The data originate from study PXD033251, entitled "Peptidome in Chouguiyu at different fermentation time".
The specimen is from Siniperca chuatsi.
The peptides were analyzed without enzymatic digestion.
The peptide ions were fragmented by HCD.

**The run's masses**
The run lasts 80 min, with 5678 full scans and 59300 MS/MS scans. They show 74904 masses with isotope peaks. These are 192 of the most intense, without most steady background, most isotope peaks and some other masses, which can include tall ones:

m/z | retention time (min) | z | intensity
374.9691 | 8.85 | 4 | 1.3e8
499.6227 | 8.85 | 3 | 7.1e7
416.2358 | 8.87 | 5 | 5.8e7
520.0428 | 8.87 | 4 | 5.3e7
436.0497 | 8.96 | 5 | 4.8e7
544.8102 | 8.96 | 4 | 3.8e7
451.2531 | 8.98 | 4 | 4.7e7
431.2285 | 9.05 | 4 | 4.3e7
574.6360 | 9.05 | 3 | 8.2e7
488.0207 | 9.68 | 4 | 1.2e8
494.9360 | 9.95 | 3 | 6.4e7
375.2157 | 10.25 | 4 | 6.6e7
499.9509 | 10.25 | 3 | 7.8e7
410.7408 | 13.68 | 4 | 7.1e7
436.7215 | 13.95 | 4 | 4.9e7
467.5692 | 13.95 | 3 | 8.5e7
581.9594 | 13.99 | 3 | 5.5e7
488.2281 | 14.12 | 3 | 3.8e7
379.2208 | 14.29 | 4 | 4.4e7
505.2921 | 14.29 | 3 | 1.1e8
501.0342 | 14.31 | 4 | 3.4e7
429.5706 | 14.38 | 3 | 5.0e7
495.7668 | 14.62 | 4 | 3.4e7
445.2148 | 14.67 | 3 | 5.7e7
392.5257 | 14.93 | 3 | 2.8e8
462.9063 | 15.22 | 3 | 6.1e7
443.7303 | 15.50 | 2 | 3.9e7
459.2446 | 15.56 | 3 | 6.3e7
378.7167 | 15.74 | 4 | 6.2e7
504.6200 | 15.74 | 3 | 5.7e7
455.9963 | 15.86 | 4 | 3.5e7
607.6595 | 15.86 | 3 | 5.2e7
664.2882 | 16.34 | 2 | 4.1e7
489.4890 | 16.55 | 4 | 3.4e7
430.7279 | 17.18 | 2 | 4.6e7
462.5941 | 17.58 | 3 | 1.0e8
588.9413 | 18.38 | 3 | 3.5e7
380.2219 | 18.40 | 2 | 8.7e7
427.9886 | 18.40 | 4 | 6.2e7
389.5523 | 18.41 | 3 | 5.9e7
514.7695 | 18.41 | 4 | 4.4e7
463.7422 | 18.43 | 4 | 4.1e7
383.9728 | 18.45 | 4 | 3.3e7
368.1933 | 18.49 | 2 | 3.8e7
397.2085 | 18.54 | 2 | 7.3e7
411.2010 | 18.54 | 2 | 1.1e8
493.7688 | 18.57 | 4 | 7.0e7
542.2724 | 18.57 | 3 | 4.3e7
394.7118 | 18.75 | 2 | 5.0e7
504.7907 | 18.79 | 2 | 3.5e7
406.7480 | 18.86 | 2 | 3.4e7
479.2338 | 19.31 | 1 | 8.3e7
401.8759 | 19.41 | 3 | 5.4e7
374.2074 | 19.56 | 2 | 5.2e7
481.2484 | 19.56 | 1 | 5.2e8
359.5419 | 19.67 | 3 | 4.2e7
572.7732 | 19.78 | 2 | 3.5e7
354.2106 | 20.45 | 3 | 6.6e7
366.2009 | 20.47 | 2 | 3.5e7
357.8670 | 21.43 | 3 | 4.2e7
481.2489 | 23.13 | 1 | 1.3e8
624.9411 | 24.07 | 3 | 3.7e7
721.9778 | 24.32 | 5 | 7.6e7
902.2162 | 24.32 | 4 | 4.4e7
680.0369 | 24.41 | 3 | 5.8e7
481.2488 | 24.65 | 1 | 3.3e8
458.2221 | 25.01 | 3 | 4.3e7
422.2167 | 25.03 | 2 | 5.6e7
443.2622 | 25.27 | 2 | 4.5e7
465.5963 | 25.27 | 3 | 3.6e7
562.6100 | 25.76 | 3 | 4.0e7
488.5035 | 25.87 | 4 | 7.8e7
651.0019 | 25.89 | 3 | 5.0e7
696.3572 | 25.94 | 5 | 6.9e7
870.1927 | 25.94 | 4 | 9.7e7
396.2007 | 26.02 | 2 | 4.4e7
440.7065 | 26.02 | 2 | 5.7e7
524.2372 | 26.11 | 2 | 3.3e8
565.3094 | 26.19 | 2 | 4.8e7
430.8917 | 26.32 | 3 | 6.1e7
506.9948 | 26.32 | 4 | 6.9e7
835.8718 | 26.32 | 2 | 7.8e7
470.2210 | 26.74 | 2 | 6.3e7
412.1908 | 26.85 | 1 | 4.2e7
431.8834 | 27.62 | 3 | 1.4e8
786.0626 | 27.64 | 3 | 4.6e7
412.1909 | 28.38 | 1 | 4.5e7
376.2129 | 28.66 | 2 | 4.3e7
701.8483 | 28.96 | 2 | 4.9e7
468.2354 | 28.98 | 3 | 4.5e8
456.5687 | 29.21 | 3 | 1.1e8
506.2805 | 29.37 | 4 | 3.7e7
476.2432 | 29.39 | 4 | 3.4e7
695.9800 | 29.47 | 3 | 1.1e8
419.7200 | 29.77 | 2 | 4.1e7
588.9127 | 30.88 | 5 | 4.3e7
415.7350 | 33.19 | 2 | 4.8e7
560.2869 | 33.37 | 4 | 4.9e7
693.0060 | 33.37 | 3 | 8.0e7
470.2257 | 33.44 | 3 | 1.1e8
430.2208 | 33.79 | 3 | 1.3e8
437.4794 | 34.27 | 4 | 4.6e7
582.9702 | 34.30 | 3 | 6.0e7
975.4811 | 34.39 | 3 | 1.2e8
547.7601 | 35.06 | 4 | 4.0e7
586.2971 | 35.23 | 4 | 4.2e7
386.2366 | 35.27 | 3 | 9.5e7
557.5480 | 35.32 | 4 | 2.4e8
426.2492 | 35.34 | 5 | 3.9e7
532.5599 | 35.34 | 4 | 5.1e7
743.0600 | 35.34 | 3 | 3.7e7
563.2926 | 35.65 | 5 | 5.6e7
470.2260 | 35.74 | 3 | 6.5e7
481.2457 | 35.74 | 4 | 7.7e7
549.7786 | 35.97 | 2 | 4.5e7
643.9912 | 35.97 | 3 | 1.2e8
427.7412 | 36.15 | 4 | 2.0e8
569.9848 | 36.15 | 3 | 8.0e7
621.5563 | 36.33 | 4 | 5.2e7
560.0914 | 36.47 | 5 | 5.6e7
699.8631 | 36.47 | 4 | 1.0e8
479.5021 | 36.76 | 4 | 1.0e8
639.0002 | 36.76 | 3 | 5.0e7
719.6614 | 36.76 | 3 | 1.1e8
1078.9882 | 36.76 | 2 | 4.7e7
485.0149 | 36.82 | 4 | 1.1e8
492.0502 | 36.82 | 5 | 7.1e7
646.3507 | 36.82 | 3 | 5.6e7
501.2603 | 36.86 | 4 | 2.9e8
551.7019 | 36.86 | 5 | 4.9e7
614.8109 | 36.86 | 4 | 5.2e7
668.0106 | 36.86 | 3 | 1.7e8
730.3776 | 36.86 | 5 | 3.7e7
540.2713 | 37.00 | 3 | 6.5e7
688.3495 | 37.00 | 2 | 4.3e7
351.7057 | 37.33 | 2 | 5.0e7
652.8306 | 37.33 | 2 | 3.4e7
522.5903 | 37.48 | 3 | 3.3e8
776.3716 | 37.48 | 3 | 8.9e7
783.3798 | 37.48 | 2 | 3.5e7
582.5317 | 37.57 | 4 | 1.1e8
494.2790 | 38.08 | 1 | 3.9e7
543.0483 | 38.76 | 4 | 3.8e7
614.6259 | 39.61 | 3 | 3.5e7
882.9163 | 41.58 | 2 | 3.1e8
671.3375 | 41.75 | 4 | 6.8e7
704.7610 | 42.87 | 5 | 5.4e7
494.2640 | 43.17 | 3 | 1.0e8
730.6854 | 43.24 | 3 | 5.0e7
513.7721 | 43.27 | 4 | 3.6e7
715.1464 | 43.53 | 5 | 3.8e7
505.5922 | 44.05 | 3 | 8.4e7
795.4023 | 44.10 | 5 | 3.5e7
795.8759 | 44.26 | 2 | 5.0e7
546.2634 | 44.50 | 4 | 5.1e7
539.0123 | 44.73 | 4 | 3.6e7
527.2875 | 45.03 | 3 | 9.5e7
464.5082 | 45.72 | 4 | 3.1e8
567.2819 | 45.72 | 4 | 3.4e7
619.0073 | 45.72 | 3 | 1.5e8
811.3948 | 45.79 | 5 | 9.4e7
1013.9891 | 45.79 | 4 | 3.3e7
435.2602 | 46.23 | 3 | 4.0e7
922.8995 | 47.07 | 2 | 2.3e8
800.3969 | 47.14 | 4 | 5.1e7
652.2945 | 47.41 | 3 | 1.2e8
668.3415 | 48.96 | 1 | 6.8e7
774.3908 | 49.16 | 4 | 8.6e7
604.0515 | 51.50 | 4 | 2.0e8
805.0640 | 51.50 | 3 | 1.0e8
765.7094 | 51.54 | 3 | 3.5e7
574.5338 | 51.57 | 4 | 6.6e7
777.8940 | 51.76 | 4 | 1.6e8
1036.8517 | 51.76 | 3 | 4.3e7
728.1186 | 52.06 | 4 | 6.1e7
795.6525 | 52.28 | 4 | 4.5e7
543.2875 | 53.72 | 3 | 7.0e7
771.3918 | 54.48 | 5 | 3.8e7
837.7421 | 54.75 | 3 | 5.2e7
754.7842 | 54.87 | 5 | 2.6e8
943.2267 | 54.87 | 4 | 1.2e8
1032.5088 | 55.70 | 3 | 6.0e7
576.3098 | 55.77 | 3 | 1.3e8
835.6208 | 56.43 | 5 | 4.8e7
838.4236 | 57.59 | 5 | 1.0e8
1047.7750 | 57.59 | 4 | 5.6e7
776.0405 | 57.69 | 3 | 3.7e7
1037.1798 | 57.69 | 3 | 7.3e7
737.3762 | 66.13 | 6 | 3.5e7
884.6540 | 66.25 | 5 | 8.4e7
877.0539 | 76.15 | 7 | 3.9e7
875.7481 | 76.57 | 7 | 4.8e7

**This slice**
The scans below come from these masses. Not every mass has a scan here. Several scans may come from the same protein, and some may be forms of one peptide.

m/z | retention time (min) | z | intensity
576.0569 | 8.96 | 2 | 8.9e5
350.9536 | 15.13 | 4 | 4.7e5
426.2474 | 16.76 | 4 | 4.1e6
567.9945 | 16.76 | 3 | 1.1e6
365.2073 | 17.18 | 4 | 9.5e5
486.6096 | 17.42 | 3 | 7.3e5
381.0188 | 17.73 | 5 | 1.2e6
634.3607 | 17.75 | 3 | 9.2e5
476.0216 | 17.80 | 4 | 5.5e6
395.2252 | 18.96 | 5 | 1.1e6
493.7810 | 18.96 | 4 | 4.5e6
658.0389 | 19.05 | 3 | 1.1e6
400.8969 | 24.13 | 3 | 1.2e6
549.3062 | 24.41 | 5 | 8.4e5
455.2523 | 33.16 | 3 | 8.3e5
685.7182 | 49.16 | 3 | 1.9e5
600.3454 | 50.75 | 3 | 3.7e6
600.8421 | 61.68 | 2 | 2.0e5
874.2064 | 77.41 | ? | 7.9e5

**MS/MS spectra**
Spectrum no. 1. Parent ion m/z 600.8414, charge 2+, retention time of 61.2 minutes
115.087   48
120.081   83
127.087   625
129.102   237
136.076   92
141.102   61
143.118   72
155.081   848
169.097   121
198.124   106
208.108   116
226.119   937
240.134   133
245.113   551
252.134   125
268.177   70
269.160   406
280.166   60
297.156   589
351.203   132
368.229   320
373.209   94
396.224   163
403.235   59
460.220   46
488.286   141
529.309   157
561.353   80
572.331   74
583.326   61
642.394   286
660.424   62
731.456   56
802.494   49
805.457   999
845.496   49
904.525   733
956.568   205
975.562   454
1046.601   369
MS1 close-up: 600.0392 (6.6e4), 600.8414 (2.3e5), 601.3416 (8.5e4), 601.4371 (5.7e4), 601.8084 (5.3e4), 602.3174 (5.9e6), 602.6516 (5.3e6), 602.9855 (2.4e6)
Ions assigned:
127.087: a2
136.076: immonium Y
141.102: int(PA-CO)
155.081: b2
169.097: int(PA)
198.124: a3
208.108: b3-H2O
226.119: b3
240.134: int(PAA)
245.113: y2
269.160: a4
297.156: b4
368.229: a5
373.209: y3
396.224: b5
403.235: y6^2+
488.286: y8^2+
529.309: y4
561.353: int(YLRK)
572.331: y10^2+
642.394: y5
805.457: y6
904.525: y7
956.568: b9
975.562: y8
1046.601: y9
Best candidate: GPAAVYLRKPE - 0.99
From: Fast skeletal muscle myosin heavy chain isoform 3 (G0YU50, Siniperca chuatsi)

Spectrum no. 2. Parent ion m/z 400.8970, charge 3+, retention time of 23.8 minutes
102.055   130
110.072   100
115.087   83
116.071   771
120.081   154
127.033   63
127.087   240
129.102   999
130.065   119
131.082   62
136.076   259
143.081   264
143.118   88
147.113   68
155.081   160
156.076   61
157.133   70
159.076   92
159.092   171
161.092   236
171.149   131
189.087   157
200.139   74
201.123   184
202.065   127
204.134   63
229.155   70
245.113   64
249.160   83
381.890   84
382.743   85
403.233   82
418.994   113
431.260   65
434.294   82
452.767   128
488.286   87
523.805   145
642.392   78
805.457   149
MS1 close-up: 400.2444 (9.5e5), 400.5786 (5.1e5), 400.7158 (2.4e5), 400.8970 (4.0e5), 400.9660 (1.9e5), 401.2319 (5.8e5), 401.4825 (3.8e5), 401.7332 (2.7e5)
The same neutral mass as scan 1, in a different charge state, but 37 min earlier. The peaks in common include scan 1's b2, y2, y5, y6, y6^2+ and y8^2+.
Ions assigned:
102.055: immonium E
127.087: a2
136.076: immonium Y
155.081: b2
245.113: y2
381.890: y10^3+
403.233: y6^2+
452.767: y7^2+
488.286: y8^2+
523.805: y9^2+
642.392: y5
805.457: y6
Best candidate: GPAAVYLRKPE - 0.99
From: Fast skeletal muscle myosin heavy chain isoform 3 (G0YU50, Siniperca chuatsi)

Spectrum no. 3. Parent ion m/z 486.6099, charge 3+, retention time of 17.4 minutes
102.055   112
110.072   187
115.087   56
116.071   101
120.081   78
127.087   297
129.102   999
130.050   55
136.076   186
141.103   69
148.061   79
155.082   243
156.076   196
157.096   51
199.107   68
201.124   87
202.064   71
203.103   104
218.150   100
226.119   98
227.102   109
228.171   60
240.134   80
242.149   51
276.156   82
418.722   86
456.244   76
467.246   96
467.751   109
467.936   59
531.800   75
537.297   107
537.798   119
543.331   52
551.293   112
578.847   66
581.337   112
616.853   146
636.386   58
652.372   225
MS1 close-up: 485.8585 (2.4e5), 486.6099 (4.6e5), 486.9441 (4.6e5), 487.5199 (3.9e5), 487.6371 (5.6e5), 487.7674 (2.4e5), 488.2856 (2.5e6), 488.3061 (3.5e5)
Compared with scan 2, this peptide measures about 257.14 Da heavier. Shared peaks include that scan's b2. Moved by the same mass, divided by the ion's charge: that scan's y6^2+ to 531.800 (y8^2+ here), y7^2+ to 581.337 (y9^2+ here), y8^2+ to 616.853 (y10^2+ here), y9^2+ to 652.372 (y11^2+ here).
Ions assigned:
102.055: immonium E
127.087: a2
130.050: y1-H2O
136.076: immonium Y
148.061: y1
155.082: b2
203.103: y3^2+
226.119: b3
240.134: int(PAA)
242.149: int(AAV)
276.156: y2
531.800: y8^2+
581.337: y9^2+
616.853: y10^2+
652.372: y11^2+
Best candidate: GPAAVYLRKPEKE - 0.99
From: Fast skeletal muscle myosin heavy chain isoform 3 (G0YU50, Siniperca chuatsi)

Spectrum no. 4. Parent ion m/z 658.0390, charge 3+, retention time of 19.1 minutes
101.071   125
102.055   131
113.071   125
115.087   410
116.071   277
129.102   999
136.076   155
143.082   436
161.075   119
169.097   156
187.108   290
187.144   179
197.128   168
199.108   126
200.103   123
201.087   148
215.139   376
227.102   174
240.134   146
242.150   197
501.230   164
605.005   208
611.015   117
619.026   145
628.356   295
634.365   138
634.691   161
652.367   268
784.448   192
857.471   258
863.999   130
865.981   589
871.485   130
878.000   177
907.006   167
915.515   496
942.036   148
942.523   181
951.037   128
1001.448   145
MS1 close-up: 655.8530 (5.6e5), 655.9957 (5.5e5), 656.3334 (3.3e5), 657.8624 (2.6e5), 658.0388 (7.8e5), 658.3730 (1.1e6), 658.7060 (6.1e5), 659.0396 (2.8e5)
Ions assigned:
101.071: immonium Q
102.055: immonium E
115.087: a2
136.076: immonium Y
143.082: b2
199.108: int(PE-CO)
200.103: y2-H2O
201.087: y2-NH3
227.102: int(PE)
242.150: b3
634.365: b11-H2O^2+
652.367: precursor-NH3^3+
784.448: y13^2+
857.471: y14-NH3^2+
865.981: y14^2+
878.000: b15^2+
907.006: y15-NH3^2+
915.515: y15^2+
942.036: b16^2+
942.523: y16-NH3^2+
951.037: y16^2+
Best candidate: AAVYLRKPEKERIEAQA - 0.90
From: Fast skeletal muscle myosin heavy chain isoform 3 (G0YU50, Siniperca chuatsi)

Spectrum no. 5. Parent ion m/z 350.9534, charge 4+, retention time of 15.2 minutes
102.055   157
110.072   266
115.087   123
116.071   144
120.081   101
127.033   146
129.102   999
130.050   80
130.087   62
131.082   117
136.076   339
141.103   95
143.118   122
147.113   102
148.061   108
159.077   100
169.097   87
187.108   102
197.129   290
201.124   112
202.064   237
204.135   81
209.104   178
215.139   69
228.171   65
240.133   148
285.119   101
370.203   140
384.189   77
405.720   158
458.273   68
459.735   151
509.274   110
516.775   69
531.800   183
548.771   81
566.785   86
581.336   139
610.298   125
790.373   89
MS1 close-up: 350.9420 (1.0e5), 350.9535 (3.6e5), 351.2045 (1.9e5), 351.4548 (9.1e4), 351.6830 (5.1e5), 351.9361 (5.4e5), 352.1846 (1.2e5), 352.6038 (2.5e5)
Compared with scan 3, the neutral mass is about 57.02 Da lighter. The peaks in common include that scan's y1, y8^2+ and y9^2+. Shifted by that mass: that scan's b3 to 169.097 (b2 here).
Ions assigned:
102.055: immonium E
130.050: y1-H2O
136.076: immonium Y
141.103: a2
148.061: y1
169.097: b2
240.133: b3
531.800: y8^2+
581.336: y9^2+
Best candidate: PAAVYLRKPEKE - 0.90
From: Fast skeletal muscle myosin heavy chain isoform 3 (G0YU50, Siniperca chuatsi)

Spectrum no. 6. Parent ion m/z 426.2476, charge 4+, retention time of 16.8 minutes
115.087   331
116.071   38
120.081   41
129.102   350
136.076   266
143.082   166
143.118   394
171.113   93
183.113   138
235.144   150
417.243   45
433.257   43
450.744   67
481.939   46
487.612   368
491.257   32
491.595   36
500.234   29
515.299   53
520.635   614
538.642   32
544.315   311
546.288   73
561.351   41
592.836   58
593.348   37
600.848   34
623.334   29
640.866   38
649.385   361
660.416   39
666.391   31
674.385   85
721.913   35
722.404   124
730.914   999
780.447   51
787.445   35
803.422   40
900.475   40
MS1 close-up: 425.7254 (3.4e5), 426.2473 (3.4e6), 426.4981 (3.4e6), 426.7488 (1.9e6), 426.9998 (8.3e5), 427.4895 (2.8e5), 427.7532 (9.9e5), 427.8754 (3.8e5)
Against scan 4, this peptide measures about 270.13 Da lighter. Recurring here: scan 4's b2. Moved by the same mass, divided by the ion's charge: scan 4's y13^2+ to 649.385 (y10^2+ here), y14^2+ to 730.914 (y11^2+ here), y15^2+ to 780.447 (y12^2+ here).
Ions assigned:
115.087: a2
136.076: immonium Y
143.082: b2
143.118: int(AV-CO)
171.113: int(AV)
417.243: y3
433.257: y10^3+
450.744: y7^2+
487.612: y11^3+
520.635: y12^3+
544.315: y13^3+
546.288: y4
561.351: int(YLRK)
592.836: y9^2+
640.866: y10-NH3^2+
649.385: y10^2+
721.913: y11-H2O^2+
722.404: y11-NH3^2+
730.914: y11^2+
780.447: y12^2+
803.422: y6
900.475: y7
Best candidate: AAVYLRKPEKERIE - 0.99
From: Fast skeletal muscle myosin heavy chain isoform 3 (G0YU50, Siniperca chuatsi)

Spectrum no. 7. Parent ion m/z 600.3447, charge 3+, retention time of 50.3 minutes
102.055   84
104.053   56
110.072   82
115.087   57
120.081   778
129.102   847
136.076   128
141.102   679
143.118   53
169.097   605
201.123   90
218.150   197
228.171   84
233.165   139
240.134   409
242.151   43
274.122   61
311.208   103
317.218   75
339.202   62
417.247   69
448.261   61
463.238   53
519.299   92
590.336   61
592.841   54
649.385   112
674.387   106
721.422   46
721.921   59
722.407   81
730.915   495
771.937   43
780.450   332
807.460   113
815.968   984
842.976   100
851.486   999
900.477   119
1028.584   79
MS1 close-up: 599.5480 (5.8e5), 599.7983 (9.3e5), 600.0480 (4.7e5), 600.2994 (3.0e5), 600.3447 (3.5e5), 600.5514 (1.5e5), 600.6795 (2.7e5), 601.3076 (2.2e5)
Compared with scan 6, this peptide measures about 97.05 Da heavier. The peaks in common include scan 6's y3, y7, y9^2+, y10^2+, y11^2+ and y12^2+. Moved by the same mass: scan 6's b2 to 240.134 (b3 here).
Ions assigned:
102.055: immonium E
136.076: immonium Y
141.102: a2
169.097: b2
240.134: b3
242.151: int(AAV)
311.208: a4
339.202: b4
417.247: y3
592.841: y9^2+
649.385: y10^2+
674.387: y5
722.407: y11-NH3^2+
730.915: y11^2+
771.937: y12-NH3^2+
780.450: y12^2+
807.460: y13-NH3^2+
815.968: y13^2+
842.976: y14-NH3^2+
851.486: y14^2+
900.477: y7
Best candidate: PAAVYLRKPEKERIE - 0.99
From: Fast skeletal muscle myosin heavy chain isoform 3 (G0YU50, Siniperca chuatsi)

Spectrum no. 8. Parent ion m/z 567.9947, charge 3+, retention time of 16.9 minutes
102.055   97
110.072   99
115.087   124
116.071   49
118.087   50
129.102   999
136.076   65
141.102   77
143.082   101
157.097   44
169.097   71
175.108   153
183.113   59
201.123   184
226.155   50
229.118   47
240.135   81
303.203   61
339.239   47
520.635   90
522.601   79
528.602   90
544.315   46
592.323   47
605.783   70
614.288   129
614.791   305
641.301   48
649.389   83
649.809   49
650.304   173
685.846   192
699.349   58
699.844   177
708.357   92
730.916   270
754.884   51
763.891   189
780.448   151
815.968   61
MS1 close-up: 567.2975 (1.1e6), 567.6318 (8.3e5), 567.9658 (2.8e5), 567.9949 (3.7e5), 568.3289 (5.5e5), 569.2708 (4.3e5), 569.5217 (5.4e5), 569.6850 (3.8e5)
The same neutral mass as scan 6, in a different charge state and at about the same time. Recurring here: that scan's b2, y10^2+, y11^2+, y12^2+, y12^3+ and y13^3+.
Ions assigned:
102.055: immonium E
115.087: a2
136.076: immonium Y
143.082: b2
520.635: y12^3+
544.315: y13^3+
649.389: y10^2+
730.916: y11^2+
780.448: y12^2+
815.968: y13^2+
Best candidate: AAVYLRKPEKERIE - 0.90
From: Fast skeletal muscle myosin heavy chain isoform 3 (G0YU50, Siniperca chuatsi)

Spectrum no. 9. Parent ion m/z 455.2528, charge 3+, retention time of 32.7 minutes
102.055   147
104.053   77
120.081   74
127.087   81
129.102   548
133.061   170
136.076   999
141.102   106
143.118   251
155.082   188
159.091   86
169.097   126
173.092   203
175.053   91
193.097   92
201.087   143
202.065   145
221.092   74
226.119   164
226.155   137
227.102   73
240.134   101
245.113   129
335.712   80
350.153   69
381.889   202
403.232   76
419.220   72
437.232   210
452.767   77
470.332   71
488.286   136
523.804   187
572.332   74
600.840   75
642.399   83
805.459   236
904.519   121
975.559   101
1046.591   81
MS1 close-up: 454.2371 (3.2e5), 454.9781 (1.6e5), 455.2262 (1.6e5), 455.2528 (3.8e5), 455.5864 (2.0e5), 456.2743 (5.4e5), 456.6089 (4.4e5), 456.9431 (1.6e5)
Relative to scan 2, the neutral mass is about 163.07 Da heavier. Recurring here: that scan's y2, y5, y6, y6^2+, y7^2+, y8^2+, y9^2+ and y10^3+.
Ions assigned:
102.055: immonium E
127.087: int(GP-CO)
136.076: immonium Y
141.102: int(PA-CO)
155.082: int(GP)
169.097: int(PA)
193.097: a2
221.092: b2
226.119: int(GPA)
226.155: int(KP)
227.102: y2-H2O
240.134: int(PAA)
245.113: y2
381.889: y10^3+
403.232: y6^2+
452.767: y7^2+
488.286: y8^2+
523.804: y9^2+
572.332: y10^2+
600.840: y11^2+
642.399: y5
805.459: y6
904.519: y7
975.559: y8
1046.591: y9
Best candidate: YGPAAVYLRKPE - 0.99
From: Fast skeletal muscle myosin heavy chain isoform 3 (G0YU50, Siniperca chuatsi)

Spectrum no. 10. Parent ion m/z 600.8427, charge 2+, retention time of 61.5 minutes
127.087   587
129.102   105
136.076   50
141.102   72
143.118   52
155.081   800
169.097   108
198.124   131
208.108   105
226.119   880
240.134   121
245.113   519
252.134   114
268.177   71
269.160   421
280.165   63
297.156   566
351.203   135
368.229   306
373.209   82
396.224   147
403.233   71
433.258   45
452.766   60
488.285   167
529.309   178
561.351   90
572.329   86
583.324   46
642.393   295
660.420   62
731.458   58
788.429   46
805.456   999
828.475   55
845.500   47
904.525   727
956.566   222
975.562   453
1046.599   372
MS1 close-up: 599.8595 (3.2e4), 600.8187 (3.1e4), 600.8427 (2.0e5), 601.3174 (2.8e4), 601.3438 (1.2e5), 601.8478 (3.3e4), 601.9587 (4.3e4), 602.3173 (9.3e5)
Same neutral mass as scan 2, in a different charge state, but 38 min later. The peaks in common include scan 2's b2, y2, y5, y6, y6^2+, y7^2+ and y8^2+.
Ions assigned:
127.087: a2
136.076: immonium Y
141.102: int(PA-CO)
155.081: b2
169.097: int(PA)
198.124: a3
208.108: b3-H2O
226.119: b3
240.134: int(PAA)
245.113: y2
269.160: a4
297.156: b4
368.229: a5
373.209: y3
396.224: b5
403.233: y6^2+
433.258: int(YLR)
452.766: y7^2+
488.285: y8^2+
529.309: y4
561.351: int(YLRK)
572.329: y10^2+
642.393: y5
788.429: y6-NH3
805.456: y6
828.475: b8
904.525: y7
956.566: b9
975.562: y8
1046.599: y9
Best candidate: GPAAVYLRKPE - 0.99
From: Fast skeletal muscle myosin heavy chain isoform 3 (G0YU50, Siniperca chuatsi)

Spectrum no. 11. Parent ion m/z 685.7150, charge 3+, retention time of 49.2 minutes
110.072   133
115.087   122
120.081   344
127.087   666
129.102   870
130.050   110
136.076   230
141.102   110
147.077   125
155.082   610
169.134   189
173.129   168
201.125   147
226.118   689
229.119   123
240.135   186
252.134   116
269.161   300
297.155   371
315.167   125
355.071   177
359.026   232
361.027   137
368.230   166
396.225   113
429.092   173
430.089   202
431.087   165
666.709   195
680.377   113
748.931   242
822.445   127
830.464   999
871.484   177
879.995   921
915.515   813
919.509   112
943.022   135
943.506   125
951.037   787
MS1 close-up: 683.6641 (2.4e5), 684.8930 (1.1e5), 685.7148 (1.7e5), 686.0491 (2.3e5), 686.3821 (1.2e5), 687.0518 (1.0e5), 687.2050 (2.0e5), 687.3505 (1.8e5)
Relative to scan 3, the neutral mass is about 597.32 Da heavier. The peaks in common include scan 3's b2 and b3. Moved by the same mass, divided by the ion's charge: that scan's y8^2+ to 830.464 (y13^2+ here), y9^2+ to 879.995 (y14^2+ here), y10^2+ to 915.515 (y15^2+ here), y11^2+ to 951.037 (y16^2+ here).
Ions assigned:
127.087: a2
130.050: y1-NH3
136.076: immonium Y
147.077: y1
155.082: b2
226.118: b3
240.135: int(PAA)
269.161: a4
297.155: b4
368.230: a5
396.225: b5
666.709: y17^3+
748.931: y12^2+
830.464: y13^2+
871.484: y14-NH3^2+
879.995: y14^2+
915.515: y15^2+
919.509: b16^2+
951.037: y16^2+
Best candidate: GPAAVYLRKPEKERIEAQ - 0.90
From: Fast skeletal muscle myosin heavy chain isoform 3 (G0YU50, Siniperca chuatsi)

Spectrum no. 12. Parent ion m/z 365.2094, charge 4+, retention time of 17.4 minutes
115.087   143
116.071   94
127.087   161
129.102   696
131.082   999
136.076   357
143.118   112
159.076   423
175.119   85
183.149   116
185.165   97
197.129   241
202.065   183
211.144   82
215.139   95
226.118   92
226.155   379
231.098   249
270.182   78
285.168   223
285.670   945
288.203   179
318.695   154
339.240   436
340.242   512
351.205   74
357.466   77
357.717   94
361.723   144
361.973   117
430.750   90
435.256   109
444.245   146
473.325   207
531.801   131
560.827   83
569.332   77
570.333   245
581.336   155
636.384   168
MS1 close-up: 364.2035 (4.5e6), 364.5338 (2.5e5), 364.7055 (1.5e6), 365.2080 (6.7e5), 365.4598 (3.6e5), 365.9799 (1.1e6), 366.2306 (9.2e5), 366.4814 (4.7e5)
The same neutral mass as scan 3, in a different charge state and at about the same time. Shared peaks include that scan's b3, y8^2+ and y9^2+.
Ions assigned:
127.087: a2
136.076: immonium Y
226.118: b3
435.256: y11^3+
531.801: y8^2+
581.336: y9^2+
Best candidate: GPAAVYLRKPEKE - 0.80
From: Fast skeletal muscle myosin heavy chain isoform 3 (G0YU50, Siniperca chuatsi), if the peptide is right

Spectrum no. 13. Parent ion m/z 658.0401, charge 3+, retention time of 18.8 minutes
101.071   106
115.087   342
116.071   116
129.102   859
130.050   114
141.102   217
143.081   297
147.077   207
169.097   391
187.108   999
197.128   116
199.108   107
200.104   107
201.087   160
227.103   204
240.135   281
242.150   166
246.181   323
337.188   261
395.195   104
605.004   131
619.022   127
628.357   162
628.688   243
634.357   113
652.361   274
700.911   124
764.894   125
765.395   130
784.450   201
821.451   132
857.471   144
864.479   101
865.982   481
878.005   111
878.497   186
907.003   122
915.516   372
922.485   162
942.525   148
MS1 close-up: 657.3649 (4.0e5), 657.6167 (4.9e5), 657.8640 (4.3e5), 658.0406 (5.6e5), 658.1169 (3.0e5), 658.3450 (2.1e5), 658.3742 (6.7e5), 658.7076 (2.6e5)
The same precursor as scan 4 and at about the same time. The peaks in common include scan 4's b2, b3, b15^2+, y13^2+, y14^2+ and y15^2+.
Ions assigned:
101.071: immonium Q
115.087: a2
143.081: b2
200.104: y2-H2O
201.087: y2-NH3
242.150: b3
634.357: b11-H2O^2+
652.361: precursor-NH3^3+
784.450: y13^2+
857.471: y14-NH3^2+
865.982: y14^2+
878.005: b15^2+
907.003: y15-NH3^2+
915.516: y15^2+
942.525: y16-NH3^2+
Best candidate: AAVYLRKPEKERIEAQA - 0.90
From: Fast skeletal muscle myosin heavy chain isoform 3 (G0YU50, Siniperca chuatsi)

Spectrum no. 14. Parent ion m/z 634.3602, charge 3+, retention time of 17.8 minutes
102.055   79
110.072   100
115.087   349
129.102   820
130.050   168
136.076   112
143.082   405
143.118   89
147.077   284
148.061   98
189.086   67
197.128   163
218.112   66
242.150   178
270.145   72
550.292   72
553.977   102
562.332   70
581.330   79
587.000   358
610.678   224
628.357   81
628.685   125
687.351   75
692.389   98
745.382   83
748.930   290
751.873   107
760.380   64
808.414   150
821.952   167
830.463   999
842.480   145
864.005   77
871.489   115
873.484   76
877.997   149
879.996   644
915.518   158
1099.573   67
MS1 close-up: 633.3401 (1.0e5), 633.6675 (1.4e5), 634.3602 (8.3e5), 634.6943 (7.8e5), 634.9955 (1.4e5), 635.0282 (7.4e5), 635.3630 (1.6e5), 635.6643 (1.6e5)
Compared with scan 4, this peptide measures about 71.04 Da lighter. The peaks in common include scan 4's b2, b3 and b15^2+. Moved by the same mass, divided by the ion's charge: that scan's y13^2+ to 748.930 (y12^2+ here), y14^2+ to 830.463 (y13^2+ here), y15^2+ to 879.996 (y14^2+ here), y16^2+ to 915.518 (y15^2+ here).
Ions assigned:
102.055: immonium E
115.087: a2
130.050: y1-NH3
136.076: immonium Y
143.082: b2
147.077: y1
218.112: y2
242.150: b3
550.292: y9^2+
553.977: y13^3+
587.000: y14^3+
610.678: y15^3+
628.357: precursor-H2O^3+
628.685: precursor-NH3^3+
692.389: y11^2+
745.382: y6
748.930: y12^2+
821.952: y13-NH3^2+
830.463: y13^2+
842.480: b14^2+
871.489: y14-NH3^2+
873.484: y7
877.997: b15^2+
879.996: y14^2+
915.518: y15^2+
1099.573: y9
Best candidate: AAVYLRKPEKERIEAQ - 0.99
From: Fast skeletal muscle myosin heavy chain isoform 3 (G0YU50, Siniperca chuatsi)

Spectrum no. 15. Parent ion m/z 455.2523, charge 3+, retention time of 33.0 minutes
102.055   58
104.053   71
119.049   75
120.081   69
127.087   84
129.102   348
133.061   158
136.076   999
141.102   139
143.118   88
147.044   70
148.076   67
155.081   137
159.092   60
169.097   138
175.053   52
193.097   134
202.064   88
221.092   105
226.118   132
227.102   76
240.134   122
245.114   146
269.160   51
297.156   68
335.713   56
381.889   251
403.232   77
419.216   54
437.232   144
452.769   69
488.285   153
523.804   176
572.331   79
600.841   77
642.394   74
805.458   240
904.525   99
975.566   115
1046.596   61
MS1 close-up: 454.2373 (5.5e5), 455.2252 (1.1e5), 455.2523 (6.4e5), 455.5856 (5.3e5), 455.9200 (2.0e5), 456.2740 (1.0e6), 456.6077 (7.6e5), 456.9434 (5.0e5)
Same precursor as scan 9 and at about the same time. Recurring here: that scan's y7^2+, y8, y8^2+, y9, y9^2+, y10^2+, y10^3+ and y11^2+.
Ions assigned:
102.055: immonium E
127.087: int(GP-CO)
136.076: immonium Y
141.102: int(PA-CO)
155.081: int(GP)
169.097: int(PA)
193.097: a2
221.092: b2
226.118: int(GPA)
227.102: y2-H2O
240.134: int(PAA)
245.114: y2
297.156: int(GPAA)
381.889: y10^3+
403.232: y6^2+
452.769: y7^2+
488.285: y8^2+
523.804: y9^2+
572.331: y10^2+
600.841: y11^2+
642.394: y5
805.458: y6
904.525: y7
975.566: y8
1046.596: y9
Best candidate: YGPAAVYLRKPE - 0.99
From: Fast skeletal muscle myosin heavy chain isoform 3 (G0YU50, Siniperca chuatsi)

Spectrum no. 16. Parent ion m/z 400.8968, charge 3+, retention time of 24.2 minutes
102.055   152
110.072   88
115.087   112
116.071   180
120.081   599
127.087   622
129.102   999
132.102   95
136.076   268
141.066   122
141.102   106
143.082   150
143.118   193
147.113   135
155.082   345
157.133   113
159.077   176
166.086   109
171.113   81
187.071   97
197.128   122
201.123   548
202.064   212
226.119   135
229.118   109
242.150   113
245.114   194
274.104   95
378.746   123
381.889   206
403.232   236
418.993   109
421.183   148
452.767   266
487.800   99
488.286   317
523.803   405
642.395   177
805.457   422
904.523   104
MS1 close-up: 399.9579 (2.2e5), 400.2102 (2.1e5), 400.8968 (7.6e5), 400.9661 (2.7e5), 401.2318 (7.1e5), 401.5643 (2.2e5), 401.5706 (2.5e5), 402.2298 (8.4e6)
Same neutral mass as scan 1, at another charge, but 37 min earlier. Shared peaks include that scan's b2, b3, y2, y5, y6, y6^2+, y7 and y8^2+.
Ions assigned:
102.055: immonium E
127.087: a2
136.076: immonium Y
155.082: b2
226.119: b3
242.150: int(AAV)
245.114: y2
381.889: y10^3+
403.232: y6^2+
452.767: y7^2+
488.286: y8^2+
523.803: y9^2+
642.395: y5
805.457: y6
904.523: y7
Best candidate: GPAAVYLRKPE - 0.99
From: Fast skeletal muscle myosin heavy chain isoform 3 (G0YU50, Siniperca chuatsi)

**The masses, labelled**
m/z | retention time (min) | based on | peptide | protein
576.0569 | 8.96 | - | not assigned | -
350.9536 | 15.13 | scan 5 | PAAVYLRKPEKE | Fast skeletal muscle myosin heavy chain isoform 3 (G0YU50)
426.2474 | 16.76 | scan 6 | AAVYLRKPEKERIE | Fast skeletal muscle myosin heavy chain isoform 3 (G0YU50)
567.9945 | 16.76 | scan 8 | AAVYLRKPEKERIE | Fast skeletal muscle myosin heavy chain isoform 3 (G0YU50)
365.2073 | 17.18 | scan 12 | GPAAVYLRKPEKE (uncertain) | Fast skeletal muscle myosin heavy chain isoform 3 (G0YU50), if the peptide is right
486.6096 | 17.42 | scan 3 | GPAAVYLRKPEKE | Fast skeletal muscle myosin heavy chain isoform 3 (G0YU50)
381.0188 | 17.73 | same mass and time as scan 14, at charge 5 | AAVYLRKPEKERIEAQ | Fast skeletal muscle myosin heavy chain isoform 3 (G0YU50)
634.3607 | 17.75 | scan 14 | AAVYLRKPEKERIEAQ | Fast skeletal muscle myosin heavy chain isoform 3 (G0YU50)
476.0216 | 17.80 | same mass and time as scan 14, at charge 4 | AAVYLRKPEKERIEAQ | Fast skeletal muscle myosin heavy chain isoform 3 (G0YU50)
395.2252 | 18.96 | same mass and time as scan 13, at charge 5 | AAVYLRKPEKERIEAQA | Fast skeletal muscle myosin heavy chain isoform 3 (G0YU50)
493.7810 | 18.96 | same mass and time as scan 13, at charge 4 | AAVYLRKPEKERIEAQA | Fast skeletal muscle myosin heavy chain isoform 3 (G0YU50)
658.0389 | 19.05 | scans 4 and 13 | AAVYLRKPEKERIEAQA | Fast skeletal muscle myosin heavy chain isoform 3 (G0YU50)
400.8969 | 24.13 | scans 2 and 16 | GPAAVYLRKPE | Fast skeletal muscle myosin heavy chain isoform 3 (G0YU50)
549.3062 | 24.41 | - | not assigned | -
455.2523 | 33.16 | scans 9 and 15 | YGPAAVYLRKPE | Fast skeletal muscle myosin heavy chain isoform 3 (G0YU50)
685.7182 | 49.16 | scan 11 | GPAAVYLRKPEKERIEAQ | Fast skeletal muscle myosin heavy chain isoform 3 (G0YU50)
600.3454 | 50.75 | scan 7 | PAAVYLRKPEKERIE | Fast skeletal muscle myosin heavy chain isoform 3 (G0YU50)
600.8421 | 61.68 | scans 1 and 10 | GPAAVYLRKPE | Fast skeletal muscle myosin heavy chain isoform 3 (G0YU50)
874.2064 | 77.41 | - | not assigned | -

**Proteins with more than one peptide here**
- Scans 1, 2, 3, 4, 5, 6, 7, 8, 9, 10, 11, 13, 14, 15 and 16: 9 peptides of Fast skeletal muscle myosin heavy chain isoform 3 (G0YU50, Siniperca chuatsi). These scans cover residues 10-29 of its 1937 residues. Scan 12 may belong here too.